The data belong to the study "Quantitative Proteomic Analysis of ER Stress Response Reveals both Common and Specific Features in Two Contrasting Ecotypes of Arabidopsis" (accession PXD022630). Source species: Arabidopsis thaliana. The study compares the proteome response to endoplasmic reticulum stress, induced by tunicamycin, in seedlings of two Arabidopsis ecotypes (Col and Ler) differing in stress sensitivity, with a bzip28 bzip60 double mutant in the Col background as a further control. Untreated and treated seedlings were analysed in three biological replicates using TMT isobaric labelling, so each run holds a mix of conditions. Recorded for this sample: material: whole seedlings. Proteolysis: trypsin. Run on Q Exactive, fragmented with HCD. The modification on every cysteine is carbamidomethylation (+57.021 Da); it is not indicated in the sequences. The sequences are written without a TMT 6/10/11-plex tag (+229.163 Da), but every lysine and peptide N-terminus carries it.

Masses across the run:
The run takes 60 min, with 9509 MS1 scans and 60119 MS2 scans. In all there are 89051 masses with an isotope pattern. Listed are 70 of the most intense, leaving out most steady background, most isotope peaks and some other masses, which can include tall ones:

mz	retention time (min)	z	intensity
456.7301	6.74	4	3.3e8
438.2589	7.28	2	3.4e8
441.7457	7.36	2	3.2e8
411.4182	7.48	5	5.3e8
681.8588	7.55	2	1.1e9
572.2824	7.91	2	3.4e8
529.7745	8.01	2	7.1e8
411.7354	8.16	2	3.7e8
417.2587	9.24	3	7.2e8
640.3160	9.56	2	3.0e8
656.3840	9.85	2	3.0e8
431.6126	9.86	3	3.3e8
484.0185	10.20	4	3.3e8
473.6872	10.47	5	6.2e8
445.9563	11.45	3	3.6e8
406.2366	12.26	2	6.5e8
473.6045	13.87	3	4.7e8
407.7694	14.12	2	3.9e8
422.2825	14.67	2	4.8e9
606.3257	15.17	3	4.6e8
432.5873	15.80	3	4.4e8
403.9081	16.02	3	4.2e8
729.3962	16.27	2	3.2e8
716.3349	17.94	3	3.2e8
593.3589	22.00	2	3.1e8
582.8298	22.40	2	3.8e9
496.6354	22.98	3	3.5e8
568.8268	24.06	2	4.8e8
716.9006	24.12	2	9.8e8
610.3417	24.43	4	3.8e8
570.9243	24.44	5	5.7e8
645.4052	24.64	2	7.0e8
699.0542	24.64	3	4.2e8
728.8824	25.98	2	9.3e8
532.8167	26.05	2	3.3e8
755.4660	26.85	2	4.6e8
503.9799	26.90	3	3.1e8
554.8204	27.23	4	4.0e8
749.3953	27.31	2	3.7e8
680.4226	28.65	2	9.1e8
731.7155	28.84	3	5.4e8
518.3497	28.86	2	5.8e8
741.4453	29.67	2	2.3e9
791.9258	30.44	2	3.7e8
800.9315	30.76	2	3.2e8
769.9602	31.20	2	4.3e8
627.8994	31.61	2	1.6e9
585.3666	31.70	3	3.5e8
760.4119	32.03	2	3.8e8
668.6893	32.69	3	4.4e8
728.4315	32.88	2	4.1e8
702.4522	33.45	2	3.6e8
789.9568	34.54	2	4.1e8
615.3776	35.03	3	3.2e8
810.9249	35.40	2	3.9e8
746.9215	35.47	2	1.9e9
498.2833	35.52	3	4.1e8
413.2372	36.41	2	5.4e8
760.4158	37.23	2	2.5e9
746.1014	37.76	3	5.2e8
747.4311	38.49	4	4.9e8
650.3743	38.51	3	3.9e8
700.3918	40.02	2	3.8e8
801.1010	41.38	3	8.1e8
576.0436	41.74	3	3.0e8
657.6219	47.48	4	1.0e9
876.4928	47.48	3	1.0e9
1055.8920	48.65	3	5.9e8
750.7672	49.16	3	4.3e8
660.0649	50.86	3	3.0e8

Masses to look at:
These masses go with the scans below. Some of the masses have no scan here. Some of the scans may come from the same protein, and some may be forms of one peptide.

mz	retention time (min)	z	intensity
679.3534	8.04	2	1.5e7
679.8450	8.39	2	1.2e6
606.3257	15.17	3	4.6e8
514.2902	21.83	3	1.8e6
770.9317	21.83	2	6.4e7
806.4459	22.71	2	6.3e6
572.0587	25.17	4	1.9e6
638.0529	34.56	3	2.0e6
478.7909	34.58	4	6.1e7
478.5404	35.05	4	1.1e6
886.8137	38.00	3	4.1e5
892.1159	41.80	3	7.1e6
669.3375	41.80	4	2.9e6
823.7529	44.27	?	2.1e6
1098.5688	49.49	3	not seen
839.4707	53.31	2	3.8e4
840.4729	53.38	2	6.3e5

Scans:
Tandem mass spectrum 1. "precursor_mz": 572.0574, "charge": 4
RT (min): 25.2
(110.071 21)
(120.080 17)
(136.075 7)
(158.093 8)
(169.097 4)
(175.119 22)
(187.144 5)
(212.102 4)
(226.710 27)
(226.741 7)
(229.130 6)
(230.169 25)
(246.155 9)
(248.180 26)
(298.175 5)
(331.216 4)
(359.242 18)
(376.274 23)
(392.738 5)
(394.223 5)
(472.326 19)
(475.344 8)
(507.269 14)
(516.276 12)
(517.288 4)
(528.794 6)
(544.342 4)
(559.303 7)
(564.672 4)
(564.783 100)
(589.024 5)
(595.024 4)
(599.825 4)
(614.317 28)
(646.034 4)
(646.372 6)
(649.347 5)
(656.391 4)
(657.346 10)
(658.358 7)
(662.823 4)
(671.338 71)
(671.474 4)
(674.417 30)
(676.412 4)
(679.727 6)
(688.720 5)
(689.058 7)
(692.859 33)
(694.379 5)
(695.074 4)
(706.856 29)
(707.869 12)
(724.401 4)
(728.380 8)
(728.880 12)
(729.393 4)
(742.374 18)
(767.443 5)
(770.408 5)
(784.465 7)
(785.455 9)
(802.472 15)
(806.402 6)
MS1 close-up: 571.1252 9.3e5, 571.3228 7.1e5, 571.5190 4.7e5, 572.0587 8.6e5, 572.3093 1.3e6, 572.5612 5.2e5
Fragment ions:
175.12	y1 +R
246.16	y2 +A
359.24	y3 +L
472.33	y4 +L
674.42	y6 +TT
802.47	y7 +Q
331.22	b1 +T
394.22	b5(2+)
507.27	b7(2+) +PE
564.78	b8(2+) +N[Deamidated]
614.32	b9(2+) +V
671.34	b10(2+) +N
706.86	b11(2+) +A
742.37	b12(2+) +A
806.40	b13(2+) +Q
158.09	y1-NH3
229.13	y2-NH3
784.47	y7-H2O
785.46	y7-NH3
392.74	y7-H2O(2+)
692.86	y13-NH3(2+)
770.41	b5-NH3
662.82	b10-NH3(2+)
230.17	whole tag
Best hit: TWGGRPEN[Deamidated]VNAAQTTLLAR
Chance of being right: 0.98
Runners-up: none in contention
Source protein: Fructose-bisphosphate aldolase 2, chloroplastic (FBA2, Q944G9)

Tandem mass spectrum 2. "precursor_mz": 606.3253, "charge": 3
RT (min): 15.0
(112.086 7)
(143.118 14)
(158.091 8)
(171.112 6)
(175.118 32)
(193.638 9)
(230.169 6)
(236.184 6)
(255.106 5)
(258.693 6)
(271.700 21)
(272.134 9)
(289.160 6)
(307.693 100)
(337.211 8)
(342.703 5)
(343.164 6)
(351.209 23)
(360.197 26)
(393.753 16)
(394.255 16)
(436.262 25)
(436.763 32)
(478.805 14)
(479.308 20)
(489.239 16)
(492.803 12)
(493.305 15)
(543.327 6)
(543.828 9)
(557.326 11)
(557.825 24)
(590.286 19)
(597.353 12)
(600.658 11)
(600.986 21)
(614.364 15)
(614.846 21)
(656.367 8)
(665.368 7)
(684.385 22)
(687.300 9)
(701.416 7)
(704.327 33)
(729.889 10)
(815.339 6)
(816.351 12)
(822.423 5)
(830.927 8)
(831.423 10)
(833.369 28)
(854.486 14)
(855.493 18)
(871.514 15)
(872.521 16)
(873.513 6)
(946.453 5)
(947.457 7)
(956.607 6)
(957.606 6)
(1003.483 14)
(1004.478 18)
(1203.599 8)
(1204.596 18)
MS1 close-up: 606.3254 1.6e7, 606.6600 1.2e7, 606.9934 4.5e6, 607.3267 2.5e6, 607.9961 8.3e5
Fragment ions:
175.12	y1 +R
289.16	y2 +N
360.20	y3 +A
489.24	y4 +E
590.29	y5 +T
704.33	y6 +N
833.37	y7 +E
946.45	y8 +L
1003.48	y9 +G
1203.60	y11 +SI
193.64	b1(2+) +R
307.69	b3(2+) +LD
701.42	b4 +S
351.21	b4(2+)
871.51	b6 +IG
436.26	b6(2+)
492.80	b7(2+) +L
557.33	b8(2+) +E
158.09	y1-NH3
272.13	y2-NH3
687.30	y6-NH3
816.35	y7-NH3
597.35	b3-NH3
684.39	b4-NH3
854.49	b6-NH3
143.12	int. IG-CO
171.11	int. IG
112.09	immonium R-NH3
230.17	whole tag
872.52	b6 isotope
873.51	b6 2nd isotope
Best hit: RLDSIGLENTEANR
Chance of being right: 0.99
Runners-up: none in contention
Source protein: Fructose-bisphosphate aldolase 2, chloroplastic (FBA2, Q944G9)

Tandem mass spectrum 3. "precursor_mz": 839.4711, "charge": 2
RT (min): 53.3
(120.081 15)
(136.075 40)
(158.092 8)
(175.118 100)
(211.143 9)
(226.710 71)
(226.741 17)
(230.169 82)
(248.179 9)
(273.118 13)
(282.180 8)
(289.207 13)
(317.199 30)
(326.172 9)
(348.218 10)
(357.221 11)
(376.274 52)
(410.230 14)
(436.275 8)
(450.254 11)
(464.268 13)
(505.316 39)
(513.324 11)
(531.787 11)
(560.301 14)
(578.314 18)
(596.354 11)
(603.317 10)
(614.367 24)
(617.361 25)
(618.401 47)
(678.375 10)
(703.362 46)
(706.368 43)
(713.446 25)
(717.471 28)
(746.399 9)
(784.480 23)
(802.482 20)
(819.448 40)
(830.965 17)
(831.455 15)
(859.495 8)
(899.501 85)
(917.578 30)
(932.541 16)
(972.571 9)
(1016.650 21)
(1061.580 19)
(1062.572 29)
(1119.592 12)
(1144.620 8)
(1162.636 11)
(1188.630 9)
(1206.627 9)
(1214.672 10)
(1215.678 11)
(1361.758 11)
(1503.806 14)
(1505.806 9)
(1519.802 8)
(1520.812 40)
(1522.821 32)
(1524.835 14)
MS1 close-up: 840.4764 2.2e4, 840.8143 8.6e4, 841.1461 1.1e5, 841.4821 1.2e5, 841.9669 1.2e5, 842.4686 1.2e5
Fragment ions:
175.12	y1 +R
617.36	y5
746.40	y6 +E
859.50	y7 +I
972.57	y8 +L
1214.67	y10 +NQ
1361.76	y11 +F
317.20	b1 +S
464.27	b2 +F
578.31	b3 +N
706.37	b4 +Q
819.45	b5 +L
932.54	b6 +I
1061.58	b7 +E
1162.64	b8 +T
1503.81	b11 +LID
158.09	y1-NH3
273.12	y2-NH3
560.30	b3-H2O
1144.62	b8-H2O
289.21	a1
436.28	a2
678.38	a4
830.97	p-NH3(2+)
120.08	immonium F
230.17	whole tag
831.46	p-NH3(2+) isotope
1215.68	y10 isotope
Best hit: SFNQLIETLIDR
Chance of being right: 0.99
Runners-up: none in contention
Source protein: Anthranilate phosphoribosyltransferase, chloroplastic (PAT1, Q02166)

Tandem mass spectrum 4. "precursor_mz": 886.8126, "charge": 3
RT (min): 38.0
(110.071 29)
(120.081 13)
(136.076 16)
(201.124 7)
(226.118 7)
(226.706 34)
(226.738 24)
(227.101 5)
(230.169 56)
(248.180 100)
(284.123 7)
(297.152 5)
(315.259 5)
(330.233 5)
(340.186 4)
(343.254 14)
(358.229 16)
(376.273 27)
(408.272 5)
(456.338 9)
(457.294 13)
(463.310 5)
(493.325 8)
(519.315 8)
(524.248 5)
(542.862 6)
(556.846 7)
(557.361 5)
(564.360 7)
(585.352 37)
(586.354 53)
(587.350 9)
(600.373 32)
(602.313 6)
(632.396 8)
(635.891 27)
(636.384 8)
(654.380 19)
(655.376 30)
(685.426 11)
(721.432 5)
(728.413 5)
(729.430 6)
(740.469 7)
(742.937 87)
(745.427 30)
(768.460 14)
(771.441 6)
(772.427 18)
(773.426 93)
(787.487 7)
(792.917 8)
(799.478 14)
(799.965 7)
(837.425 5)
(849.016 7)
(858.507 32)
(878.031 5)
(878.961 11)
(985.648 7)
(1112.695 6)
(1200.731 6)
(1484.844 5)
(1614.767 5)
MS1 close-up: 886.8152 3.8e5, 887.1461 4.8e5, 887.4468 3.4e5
Fragment ions:
408.27	b3(2+) +KVE
985.65	b5 +GL
493.33	b5(2+)
542.86	b6(2+) +V
600.37	b7(2+) +D
635.89	b8(2+) +A
685.43	b9(2+) +V
742.94	b10(2+) +D
799.48	b11(2+) +I
849.02	b12(2+) +V
230.17	whole tag
636.38	b8(2+) isotope
Best hit: KVEGLVDAVDIVGTGGDGANTVN
Chance of being right: 0.90
Runners-up: none in contention
Source protein: Anthranilate phosphoribosyltransferase, chloroplastic (PAT1, Q02166)

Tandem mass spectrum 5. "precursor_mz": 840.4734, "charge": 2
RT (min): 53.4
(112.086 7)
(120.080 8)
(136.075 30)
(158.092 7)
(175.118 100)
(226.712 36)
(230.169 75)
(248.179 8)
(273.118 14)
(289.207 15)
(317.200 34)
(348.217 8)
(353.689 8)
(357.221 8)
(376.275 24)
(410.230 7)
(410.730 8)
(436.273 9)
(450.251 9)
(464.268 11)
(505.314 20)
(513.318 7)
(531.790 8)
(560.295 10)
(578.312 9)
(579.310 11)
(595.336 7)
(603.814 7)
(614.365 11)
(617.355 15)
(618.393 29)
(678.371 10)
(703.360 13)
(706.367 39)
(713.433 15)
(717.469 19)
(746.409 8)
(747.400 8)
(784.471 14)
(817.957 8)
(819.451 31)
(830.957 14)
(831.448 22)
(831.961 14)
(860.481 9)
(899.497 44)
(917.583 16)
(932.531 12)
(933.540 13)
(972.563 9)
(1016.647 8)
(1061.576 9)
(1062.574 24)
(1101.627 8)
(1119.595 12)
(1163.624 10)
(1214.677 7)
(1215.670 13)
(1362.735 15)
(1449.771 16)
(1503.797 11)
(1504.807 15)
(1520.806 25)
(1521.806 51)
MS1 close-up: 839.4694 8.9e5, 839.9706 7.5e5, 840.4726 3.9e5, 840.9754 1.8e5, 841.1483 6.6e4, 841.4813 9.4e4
Fragment ions:
175.12	y1 +R
617.36	y5
746.41	y6 +E
972.56	y8 +LI
1214.68	y10 +NQ
317.20	b1 +S
464.27	b2 +F
578.31	b3 +N
706.37	b4 +Q
819.45	b5 +L
932.53	b6 +I
1061.58	b7 +E
1503.80	b11
158.09	y1-NH3
273.12	y2-NH3
560.30	b3-H2O
289.21	a1
436.27	a2
678.37	a4
830.96	p-NH3(2+)
112.09	immonium R-NH3
120.08	immonium F
230.17	whole tag
579.31	b3 isotope
747.40	y6 isotope
831.45	p-NH3(2+) isotope
831.96	p-NH3(2+) 2nd isotope
933.54	b6 isotope
1062.57	b7 isotope
1215.67	y10 isotope
1504.81	b11 isotope
Best hit: SFNQLIETLIDR picked at isotope +2
Chance of being right: 0.99
Runners-up: none in contention
Source protein: Anthranilate phosphoribosyltransferase, chloroplastic (PAT1, Q02166)

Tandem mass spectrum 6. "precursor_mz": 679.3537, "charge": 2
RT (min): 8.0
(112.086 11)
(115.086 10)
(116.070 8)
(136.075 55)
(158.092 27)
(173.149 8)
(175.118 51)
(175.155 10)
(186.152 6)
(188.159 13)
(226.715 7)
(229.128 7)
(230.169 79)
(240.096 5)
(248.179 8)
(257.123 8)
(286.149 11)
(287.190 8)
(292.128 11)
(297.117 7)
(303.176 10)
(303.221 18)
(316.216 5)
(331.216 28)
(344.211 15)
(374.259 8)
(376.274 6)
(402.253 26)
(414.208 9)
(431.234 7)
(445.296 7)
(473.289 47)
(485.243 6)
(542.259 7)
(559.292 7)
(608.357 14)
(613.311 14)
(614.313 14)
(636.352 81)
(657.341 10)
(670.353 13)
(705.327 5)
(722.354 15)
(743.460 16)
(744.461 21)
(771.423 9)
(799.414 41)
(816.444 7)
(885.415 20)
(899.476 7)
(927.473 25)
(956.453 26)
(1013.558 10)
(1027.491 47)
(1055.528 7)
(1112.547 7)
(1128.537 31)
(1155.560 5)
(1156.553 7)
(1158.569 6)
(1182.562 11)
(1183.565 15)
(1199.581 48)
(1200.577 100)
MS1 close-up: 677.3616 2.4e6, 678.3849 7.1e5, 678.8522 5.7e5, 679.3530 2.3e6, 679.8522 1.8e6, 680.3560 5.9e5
Fragment ions:
175.12	y1 +R
303.18	y3 +GA
431.23	y4 +Q
559.29	y5 +Q
722.35	y6 +Y
885.42	y7 +Y
956.45	y8 +A
1027.49	y9 +A
331.22	b1 +T
402.25	b2 +A
473.29	b3 +A
636.35	b4 +Y
799.41	b5 +Y
927.47	b6 +Q
1055.53	b7 +Q
1112.55	b8 +G
158.09	y1-NH3
229.13	y2-NH3
286.15	y3-NH3
414.21	y4-NH3
542.26	y5-NH3
705.33	y6-NH3
303.22	a1
374.26	a2
445.30	a3
608.36	a4
771.42	a5
899.48	a6
670.35	p-H2O(2+)
257.12	int. QQ
292.13	int. YQ
112.09	immonium R-NH3
136.08	immonium Y
230.17	whole tag
Best hit: TAAYYQQGAR
Chance of being right: 0.99
Runners-up: none in contention
Source protein: Fructose-bisphosphate aldolase 2, chloroplastic (FBA2, Q944G9) (or a close relative)

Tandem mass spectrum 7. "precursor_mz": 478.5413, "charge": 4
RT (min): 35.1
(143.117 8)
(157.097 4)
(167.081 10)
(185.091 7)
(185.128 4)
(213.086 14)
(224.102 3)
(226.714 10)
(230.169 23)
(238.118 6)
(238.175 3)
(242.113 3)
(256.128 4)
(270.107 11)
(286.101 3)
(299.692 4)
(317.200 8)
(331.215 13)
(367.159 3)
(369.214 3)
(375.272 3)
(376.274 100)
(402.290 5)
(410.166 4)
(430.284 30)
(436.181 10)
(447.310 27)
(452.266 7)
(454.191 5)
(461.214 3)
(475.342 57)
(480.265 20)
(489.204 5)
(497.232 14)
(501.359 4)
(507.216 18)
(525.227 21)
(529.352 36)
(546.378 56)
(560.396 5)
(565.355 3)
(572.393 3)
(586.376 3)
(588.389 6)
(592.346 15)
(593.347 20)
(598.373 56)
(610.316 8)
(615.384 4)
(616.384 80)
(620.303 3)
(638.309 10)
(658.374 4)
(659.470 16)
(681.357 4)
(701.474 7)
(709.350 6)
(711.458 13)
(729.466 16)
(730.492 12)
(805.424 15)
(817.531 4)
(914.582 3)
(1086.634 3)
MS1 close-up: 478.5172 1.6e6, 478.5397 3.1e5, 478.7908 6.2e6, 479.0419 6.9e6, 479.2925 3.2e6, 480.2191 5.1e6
Fragment ions:
376.27	y1 +K
475.34	y2 +V
238.18	y2(2+)
546.38	y3 +A
730.49	y5 +AL
817.53	y6 +S
914.58	y7 +P
331.22	b1 +T
430.28	b2 +V
529.35	b3 +V
616.38	b4 +S
729.47	b5 +I
598.37	b4-H2O
711.46	b5-H2O
402.29	a2
501.36	a3
588.39	a4
701.47	a5
157.10	int. PS-CO
167.08	int. PS-H2O
185.09	int. PS
185.13	int. AL
224.10	int. GPS-H2O
238.12	int. PSA-H2O
242.11	int. GPS
256.13	int. PSA
369.21	int. PSAL
230.17	whole tag
Best hit: TVVSIPNGPSALAVK
Chance of being right: 0.90
Runners-up: none in contention
Source protein: Fructose-bisphosphate aldolase 2, chloroplastic (FBA2, Q944G9) (or a close relative)

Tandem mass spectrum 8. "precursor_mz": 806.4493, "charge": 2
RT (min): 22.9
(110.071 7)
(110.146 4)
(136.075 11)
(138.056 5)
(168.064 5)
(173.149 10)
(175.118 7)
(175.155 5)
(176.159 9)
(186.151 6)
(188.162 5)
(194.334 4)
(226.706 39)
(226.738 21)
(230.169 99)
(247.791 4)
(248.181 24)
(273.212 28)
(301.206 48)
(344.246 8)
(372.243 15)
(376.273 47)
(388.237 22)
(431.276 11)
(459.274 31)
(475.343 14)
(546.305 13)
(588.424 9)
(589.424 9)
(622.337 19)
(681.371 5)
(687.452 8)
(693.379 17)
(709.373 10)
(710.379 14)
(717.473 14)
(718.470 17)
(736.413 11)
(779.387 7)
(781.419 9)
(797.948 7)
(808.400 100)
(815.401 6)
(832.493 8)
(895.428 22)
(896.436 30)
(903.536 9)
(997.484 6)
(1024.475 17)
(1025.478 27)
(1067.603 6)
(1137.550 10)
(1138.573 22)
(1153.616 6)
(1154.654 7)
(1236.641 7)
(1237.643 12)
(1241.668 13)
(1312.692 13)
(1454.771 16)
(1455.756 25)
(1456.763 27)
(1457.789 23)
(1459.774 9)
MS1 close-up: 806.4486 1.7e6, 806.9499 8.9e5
Fragment ions:
376.27	y1 +K
475.34	y2 +V
588.42	y3 +L
717.47	y4 +E
832.49	y5 +D
903.54	y6 +A
1153.62	y8 +SY
301.21	b1 +A
372.24	b2 +A
459.27	b3 +S
546.31	b4 +S
709.37	b5 +Y
895.43	b7 +AD
1024.48	b8 +E
1137.55	b9 +L
1236.64	b10 +V
273.21	a1
344.25	a2
431.28	a3
681.37	a5
797.95	p-NH3(2+)
136.08	immonium Y
230.17	whole tag
Best hit: AASSYADELVK
Chance of being right: 0.99
Runners-up: none in contention
Source protein: Fructose-bisphosphate aldolase 2, chloroplastic (FBA2, Q944G9)

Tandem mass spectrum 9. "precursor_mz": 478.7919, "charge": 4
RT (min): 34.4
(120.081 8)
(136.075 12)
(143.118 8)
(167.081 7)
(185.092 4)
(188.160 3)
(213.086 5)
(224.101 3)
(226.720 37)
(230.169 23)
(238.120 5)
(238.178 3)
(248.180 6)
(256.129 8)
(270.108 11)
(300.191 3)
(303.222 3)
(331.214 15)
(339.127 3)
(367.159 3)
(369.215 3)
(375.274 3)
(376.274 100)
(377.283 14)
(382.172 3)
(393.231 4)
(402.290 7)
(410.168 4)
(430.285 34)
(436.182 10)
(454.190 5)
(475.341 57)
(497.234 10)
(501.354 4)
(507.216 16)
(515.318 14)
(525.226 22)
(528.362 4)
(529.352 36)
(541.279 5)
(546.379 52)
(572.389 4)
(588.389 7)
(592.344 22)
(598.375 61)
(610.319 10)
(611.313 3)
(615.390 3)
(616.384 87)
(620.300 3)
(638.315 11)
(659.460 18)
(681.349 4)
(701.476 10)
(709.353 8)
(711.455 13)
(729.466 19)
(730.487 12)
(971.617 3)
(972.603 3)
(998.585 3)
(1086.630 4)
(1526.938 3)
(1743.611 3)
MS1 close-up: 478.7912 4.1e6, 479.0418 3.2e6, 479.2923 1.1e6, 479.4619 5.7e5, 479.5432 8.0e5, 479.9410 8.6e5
Compared with scan 7, this peptide measures about 1.00 Da heavier. Recurring here: scan 7's b2, b3, b4, b5, y1, y2, y2(2+) and y3.
Fragment ions:
376.27	y1 +K
475.34	y2 +V
238.18	y2(2+)
546.38	y3 +A
659.46	y4 +L
1086.63	y9
592.34	y10(2+) +P
331.21	b1 +T
430.29	b2 +V
529.35	b3 +V
616.38	b4 +S
729.47	b5 +I
528.36	y3-H2O
598.38	b4-H2O
711.46	b5-H2O
303.22	a1
402.29	a2
501.35	a3
588.39	a4
701.48	a5
167.08	int. PS-H2O
185.09	int. PS
213.09	int. PN[Deamidated]
238.12	int. PSA-H2O
256.13	int. PSA
270.11	int. PN[Deamidated]G
300.19	int. VSI
367.16	int. PN[Deamidated]GP
369.22	int. PSAL
454.19	int. PN[Deamidated]GPS
525.23	int. PN[Deamidated]GPSA
230.17	whole tag
377.28	y1 isotope
Best hit: TVVSIPN[Deamidated]GPSALAVK
Chance of being right: 0.95
Runners-up: none in contention
Source protein: Fructose-bisphosphate aldolase 2, chloroplastic (FBA2, Q944G9) (or a close relative)

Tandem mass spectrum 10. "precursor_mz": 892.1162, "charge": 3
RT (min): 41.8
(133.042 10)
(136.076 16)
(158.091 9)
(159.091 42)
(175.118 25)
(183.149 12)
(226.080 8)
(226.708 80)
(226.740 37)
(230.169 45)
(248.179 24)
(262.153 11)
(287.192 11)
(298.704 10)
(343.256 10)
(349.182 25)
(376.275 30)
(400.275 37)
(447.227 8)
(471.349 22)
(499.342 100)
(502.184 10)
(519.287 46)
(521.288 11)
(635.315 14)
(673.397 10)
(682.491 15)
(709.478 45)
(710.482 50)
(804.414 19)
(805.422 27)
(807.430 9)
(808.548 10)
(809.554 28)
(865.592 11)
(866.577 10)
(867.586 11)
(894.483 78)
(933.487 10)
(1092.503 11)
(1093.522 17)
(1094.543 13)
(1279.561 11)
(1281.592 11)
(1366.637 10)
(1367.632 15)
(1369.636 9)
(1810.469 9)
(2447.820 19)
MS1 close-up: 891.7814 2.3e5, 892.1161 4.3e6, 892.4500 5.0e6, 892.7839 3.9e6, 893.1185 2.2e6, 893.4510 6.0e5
Fragment ions:
175.12	y1 +R
262.15	y2 +S
349.18	y3 +S
519.29	y5 +GL
804.41	y8 +GLD
1092.50	y10 +CQ
287.19	b1 +G
400.28	b2 +L
499.34	b3 +V
709.48	b5 +PL
808.55	b6 +V
158.09	y1-NH3
471.35	a3
133.04	immonium C(cam)
159.09	immonium W
230.17	whole tag
Best hit: GLVPLVGSNNESWCQGLDGLSSR
Chance of being right: 0.99
Runners-up: none in contention
Source protein: Fructose-bisphosphate aldolase 2, chloroplastic (FBA2, Q944G9)

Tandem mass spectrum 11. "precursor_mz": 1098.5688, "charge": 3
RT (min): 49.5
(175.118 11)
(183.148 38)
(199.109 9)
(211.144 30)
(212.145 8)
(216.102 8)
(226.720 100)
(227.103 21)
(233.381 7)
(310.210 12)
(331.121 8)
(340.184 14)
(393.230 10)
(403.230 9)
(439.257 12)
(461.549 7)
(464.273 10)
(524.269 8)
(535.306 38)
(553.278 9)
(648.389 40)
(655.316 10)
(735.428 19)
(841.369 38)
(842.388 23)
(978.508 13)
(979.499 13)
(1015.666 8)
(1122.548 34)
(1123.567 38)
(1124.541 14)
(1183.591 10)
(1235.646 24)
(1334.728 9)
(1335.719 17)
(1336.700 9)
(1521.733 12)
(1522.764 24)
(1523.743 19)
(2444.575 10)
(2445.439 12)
Fragment ions:
175.12	y1 +R
403.23	y3 +ID
655.32	y5 +HD
841.37	y7 +GE
1521.73	y13
393.23	b1 +Y
464.27	b2 +A
535.31	b3 +A
648.39	b4 +I
735.43	b5 +S
978.51	b7 +QD
1122.55	b9 +SG
1235.65	b10 +L
1334.73	b11 +V
310.21	int. LVP
331.12	int. SQD
340.18	int. PEI
439.26	int. PIVE
979.50	b7 isotope
1123.57	b9 isotope
Best hit: YAAISQDSGLVPIVEPEILLDGEHDIDR
Chance of being right: 0.99
Runners-up: none in contention
Source protein: Fructose-bisphosphate aldolase 2, chloroplastic (FBA2, Q944G9)

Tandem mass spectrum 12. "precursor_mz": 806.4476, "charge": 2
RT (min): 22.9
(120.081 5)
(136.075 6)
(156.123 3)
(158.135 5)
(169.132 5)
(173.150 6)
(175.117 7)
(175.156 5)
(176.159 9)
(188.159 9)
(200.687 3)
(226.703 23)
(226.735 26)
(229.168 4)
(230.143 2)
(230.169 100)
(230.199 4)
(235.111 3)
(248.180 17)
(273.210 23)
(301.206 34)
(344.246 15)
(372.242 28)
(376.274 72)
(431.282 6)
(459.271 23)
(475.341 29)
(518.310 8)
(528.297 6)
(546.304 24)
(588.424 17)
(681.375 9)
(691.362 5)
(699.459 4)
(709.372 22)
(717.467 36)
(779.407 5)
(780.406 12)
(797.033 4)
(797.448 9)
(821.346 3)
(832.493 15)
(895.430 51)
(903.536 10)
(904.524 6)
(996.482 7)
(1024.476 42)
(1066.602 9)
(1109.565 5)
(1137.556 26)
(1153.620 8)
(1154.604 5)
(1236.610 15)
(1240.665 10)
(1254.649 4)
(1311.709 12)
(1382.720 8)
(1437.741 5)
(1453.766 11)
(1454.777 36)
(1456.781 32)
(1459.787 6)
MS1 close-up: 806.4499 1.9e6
The same precursor as scan 8 and at about the same time. Recurring here: that scan's b9, y1, y2, y3, y4, y5, y6 and y8.
Fragment ions:
376.27	y1 +K
475.34	y2 +V
588.42	y3 +L
717.47	y4 +E
832.49	y5 +D
903.54	y6 +A
1066.60	y7 +Y
1153.62	y8 +S
1240.67	y9 +S
1311.71	y10 +A
301.21	b1 +A
372.24	b2 +A
459.27	b3 +S
546.30	b4 +S
709.37	b5 +Y
780.41	b6 +A
895.43	b7 +D
1024.48	b8 +E
1137.56	b9 +L
1236.61	b10 +V
699.46	y4-H2O
528.30	b4-H2O
691.36	b5-H2O
273.21	a1
344.25	a2
431.28	a3
518.31	a4
681.38	a5
996.48	a8
1109.57	a9
797.45	p-H2O(2+)
136.08	immonium Y
230.17	whole tag
904.52	y6 isotope
1154.60	y8 isotope
Best hit: AASSYADELVK
Chance of being right: 0.99
Runners-up: none in contention
Source protein: Fructose-bisphosphate aldolase 2, chloroplastic (FBA2, Q944G9)

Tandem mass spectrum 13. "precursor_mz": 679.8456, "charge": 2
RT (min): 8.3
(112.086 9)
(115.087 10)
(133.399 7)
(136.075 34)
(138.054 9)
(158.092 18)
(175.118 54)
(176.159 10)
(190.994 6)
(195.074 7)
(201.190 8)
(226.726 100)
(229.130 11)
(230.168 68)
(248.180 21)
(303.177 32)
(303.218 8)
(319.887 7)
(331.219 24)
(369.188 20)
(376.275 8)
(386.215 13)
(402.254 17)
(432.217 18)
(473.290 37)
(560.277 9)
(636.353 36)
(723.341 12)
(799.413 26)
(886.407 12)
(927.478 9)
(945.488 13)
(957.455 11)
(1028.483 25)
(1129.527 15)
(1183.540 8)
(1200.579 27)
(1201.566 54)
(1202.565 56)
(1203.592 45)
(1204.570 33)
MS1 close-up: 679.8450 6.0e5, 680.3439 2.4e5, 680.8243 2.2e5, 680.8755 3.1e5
Against scan 6, the neutral mass is about 0.98 Da heavier. Recurring here: scan 6's b1, b2, b3, b4, b5, b6, y1 and y3. Moved by the same mass: scan 6's y4 to 432.22, y5 to 560.28, y6 to 723.34, y7 to 886.41, y8 to 957.46.
Fragment ions:
175.12	y1 +R
303.18	y3 +GA
432.22	y4 +Q[Deamidated]
560.28	y5 +Q
723.34	y6 +Y
886.41	y7 +Y
957.46	y8 +A
1028.48	y9 +A
331.22	b1 +T
402.25	b2 +A
473.29	b3 +A
636.35	b4 +Y
799.41	b5 +Y
927.48	b6 +Q
158.09	y1-NH3
229.13	y2-NH3
303.22	a1
112.09	immonium R-NH3
136.08	immonium Y
230.17	whole tag
Best hit: TAAYYQQ[Deamidated]GAR
Chance of being right: 0.98
Runners-up: none in contention
Source protein: Fructose-bisphosphate aldolase 2, chloroplastic (FBA2, Q944G9) (or a close relative)

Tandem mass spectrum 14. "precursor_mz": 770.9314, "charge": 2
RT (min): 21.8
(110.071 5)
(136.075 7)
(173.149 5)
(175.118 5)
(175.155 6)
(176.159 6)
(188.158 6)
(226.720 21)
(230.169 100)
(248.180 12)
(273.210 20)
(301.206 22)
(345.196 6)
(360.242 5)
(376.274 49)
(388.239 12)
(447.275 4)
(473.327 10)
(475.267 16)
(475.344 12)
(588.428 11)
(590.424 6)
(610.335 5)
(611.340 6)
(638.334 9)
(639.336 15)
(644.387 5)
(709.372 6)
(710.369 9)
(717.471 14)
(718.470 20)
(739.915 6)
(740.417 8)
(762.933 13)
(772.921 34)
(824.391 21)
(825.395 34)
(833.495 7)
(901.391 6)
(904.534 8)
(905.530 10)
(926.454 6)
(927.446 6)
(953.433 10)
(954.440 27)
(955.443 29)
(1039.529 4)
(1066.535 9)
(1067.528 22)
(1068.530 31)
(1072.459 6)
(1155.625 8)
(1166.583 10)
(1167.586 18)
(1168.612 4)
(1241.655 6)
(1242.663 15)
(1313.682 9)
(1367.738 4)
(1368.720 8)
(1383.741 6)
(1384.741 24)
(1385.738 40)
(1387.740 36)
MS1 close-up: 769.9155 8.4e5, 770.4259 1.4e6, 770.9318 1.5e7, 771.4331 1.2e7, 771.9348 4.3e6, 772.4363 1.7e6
Compared with scan 12, this peptide measures about 71.03 Da lighter. The peaks in common include scan 12's b1, y1, y2, y3 and y4. Shifted by that mass: that scan's b3 to 388.24 (b2 here), b4 to 475.27 (b3 here), b5 to 638.33 (b4 here), b6 to 709.37 (b5 here), b7 to 824.39 (b6 here).
Fragment ions:
376.27	y1 +K
475.34	y2 +V
588.43	y3 +L
717.47	y4 +E
301.21	b1 +A
388.24	b2 +S
475.27	b3 +S
638.33	b4 +Y
709.37	b5 +A
824.39	b6 +D
953.43	b7 +E
1066.54	b8 +L
273.21	a1
360.24	a2
447.28	a3
610.34	a4
136.08	immonium Y
230.17	whole tag
Best hit: ASSYADELVK
Chance of being right: 0.99
Runners-up: none in contention
Source protein: Fructose-bisphosphate aldolase 2, chloroplastic (FBA2, Q944G9)

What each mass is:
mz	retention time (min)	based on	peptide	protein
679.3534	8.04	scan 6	TAAYYQQGAR	FBA2 (or a close relative)
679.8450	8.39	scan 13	TAAYYQQ[Deamidated]GAR	FBA2 (or a close relative)
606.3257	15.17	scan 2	RLDSIGLENTEANR	FBA2
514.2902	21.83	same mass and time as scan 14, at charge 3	ASSYADELVK	FBA2
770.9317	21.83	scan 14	ASSYADELVK	FBA2
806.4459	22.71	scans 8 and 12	AASSYADELVK	FBA2
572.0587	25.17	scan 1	TWGGRPEN[Deamidated]VNAAQTTLLAR	FBA2
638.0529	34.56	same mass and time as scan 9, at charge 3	TVVSIPN[Deamidated]GPSALAVK	FBA2 (or a close relative)
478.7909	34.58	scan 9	TVVSIPN[Deamidated]GPSALAVK	FBA2 (or a close relative)
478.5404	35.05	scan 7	TVVSIPNGPSALAVK	FBA2 (or a close relative)
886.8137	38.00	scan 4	KVEGLVDAVDIVGTGGDGANTVN	PAT1
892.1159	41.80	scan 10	GLVPLVGSNNESWCQGLDGLSSR	FBA2
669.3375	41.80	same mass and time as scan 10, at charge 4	GLVPLVGSNNESWCQGLDGLSSR	FBA2
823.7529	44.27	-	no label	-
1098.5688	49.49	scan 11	YAAISQDSGLVPIVEPEILLDGEHDIDR	FBA2
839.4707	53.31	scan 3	SFNQLIETLIDR	PAT1
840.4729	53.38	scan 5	SFNQLIETLIDR picked at isotope +2	PAT1

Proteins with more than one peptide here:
- Scans 1, 2, 6, 7, 8, 9, 10, 11, 12, 13 and 14: 8 peptides of Fructose-bisphosphate aldolase 2, chloroplastic (FBA2, Q944G9). These scans cover residues 47-57, 82-95, 150-182, 188-202, 211-238 and 348-366 of its 398 residues. 2 of the peptides could also come from a close relative.
- Scans 3, 4 and 5: 2 peptides of Anthranilate phosphoribosyltransferase, chloroplastic (PAT1, Q02166). These scans cover residues 107-118 and 172-194 of its 444 residues.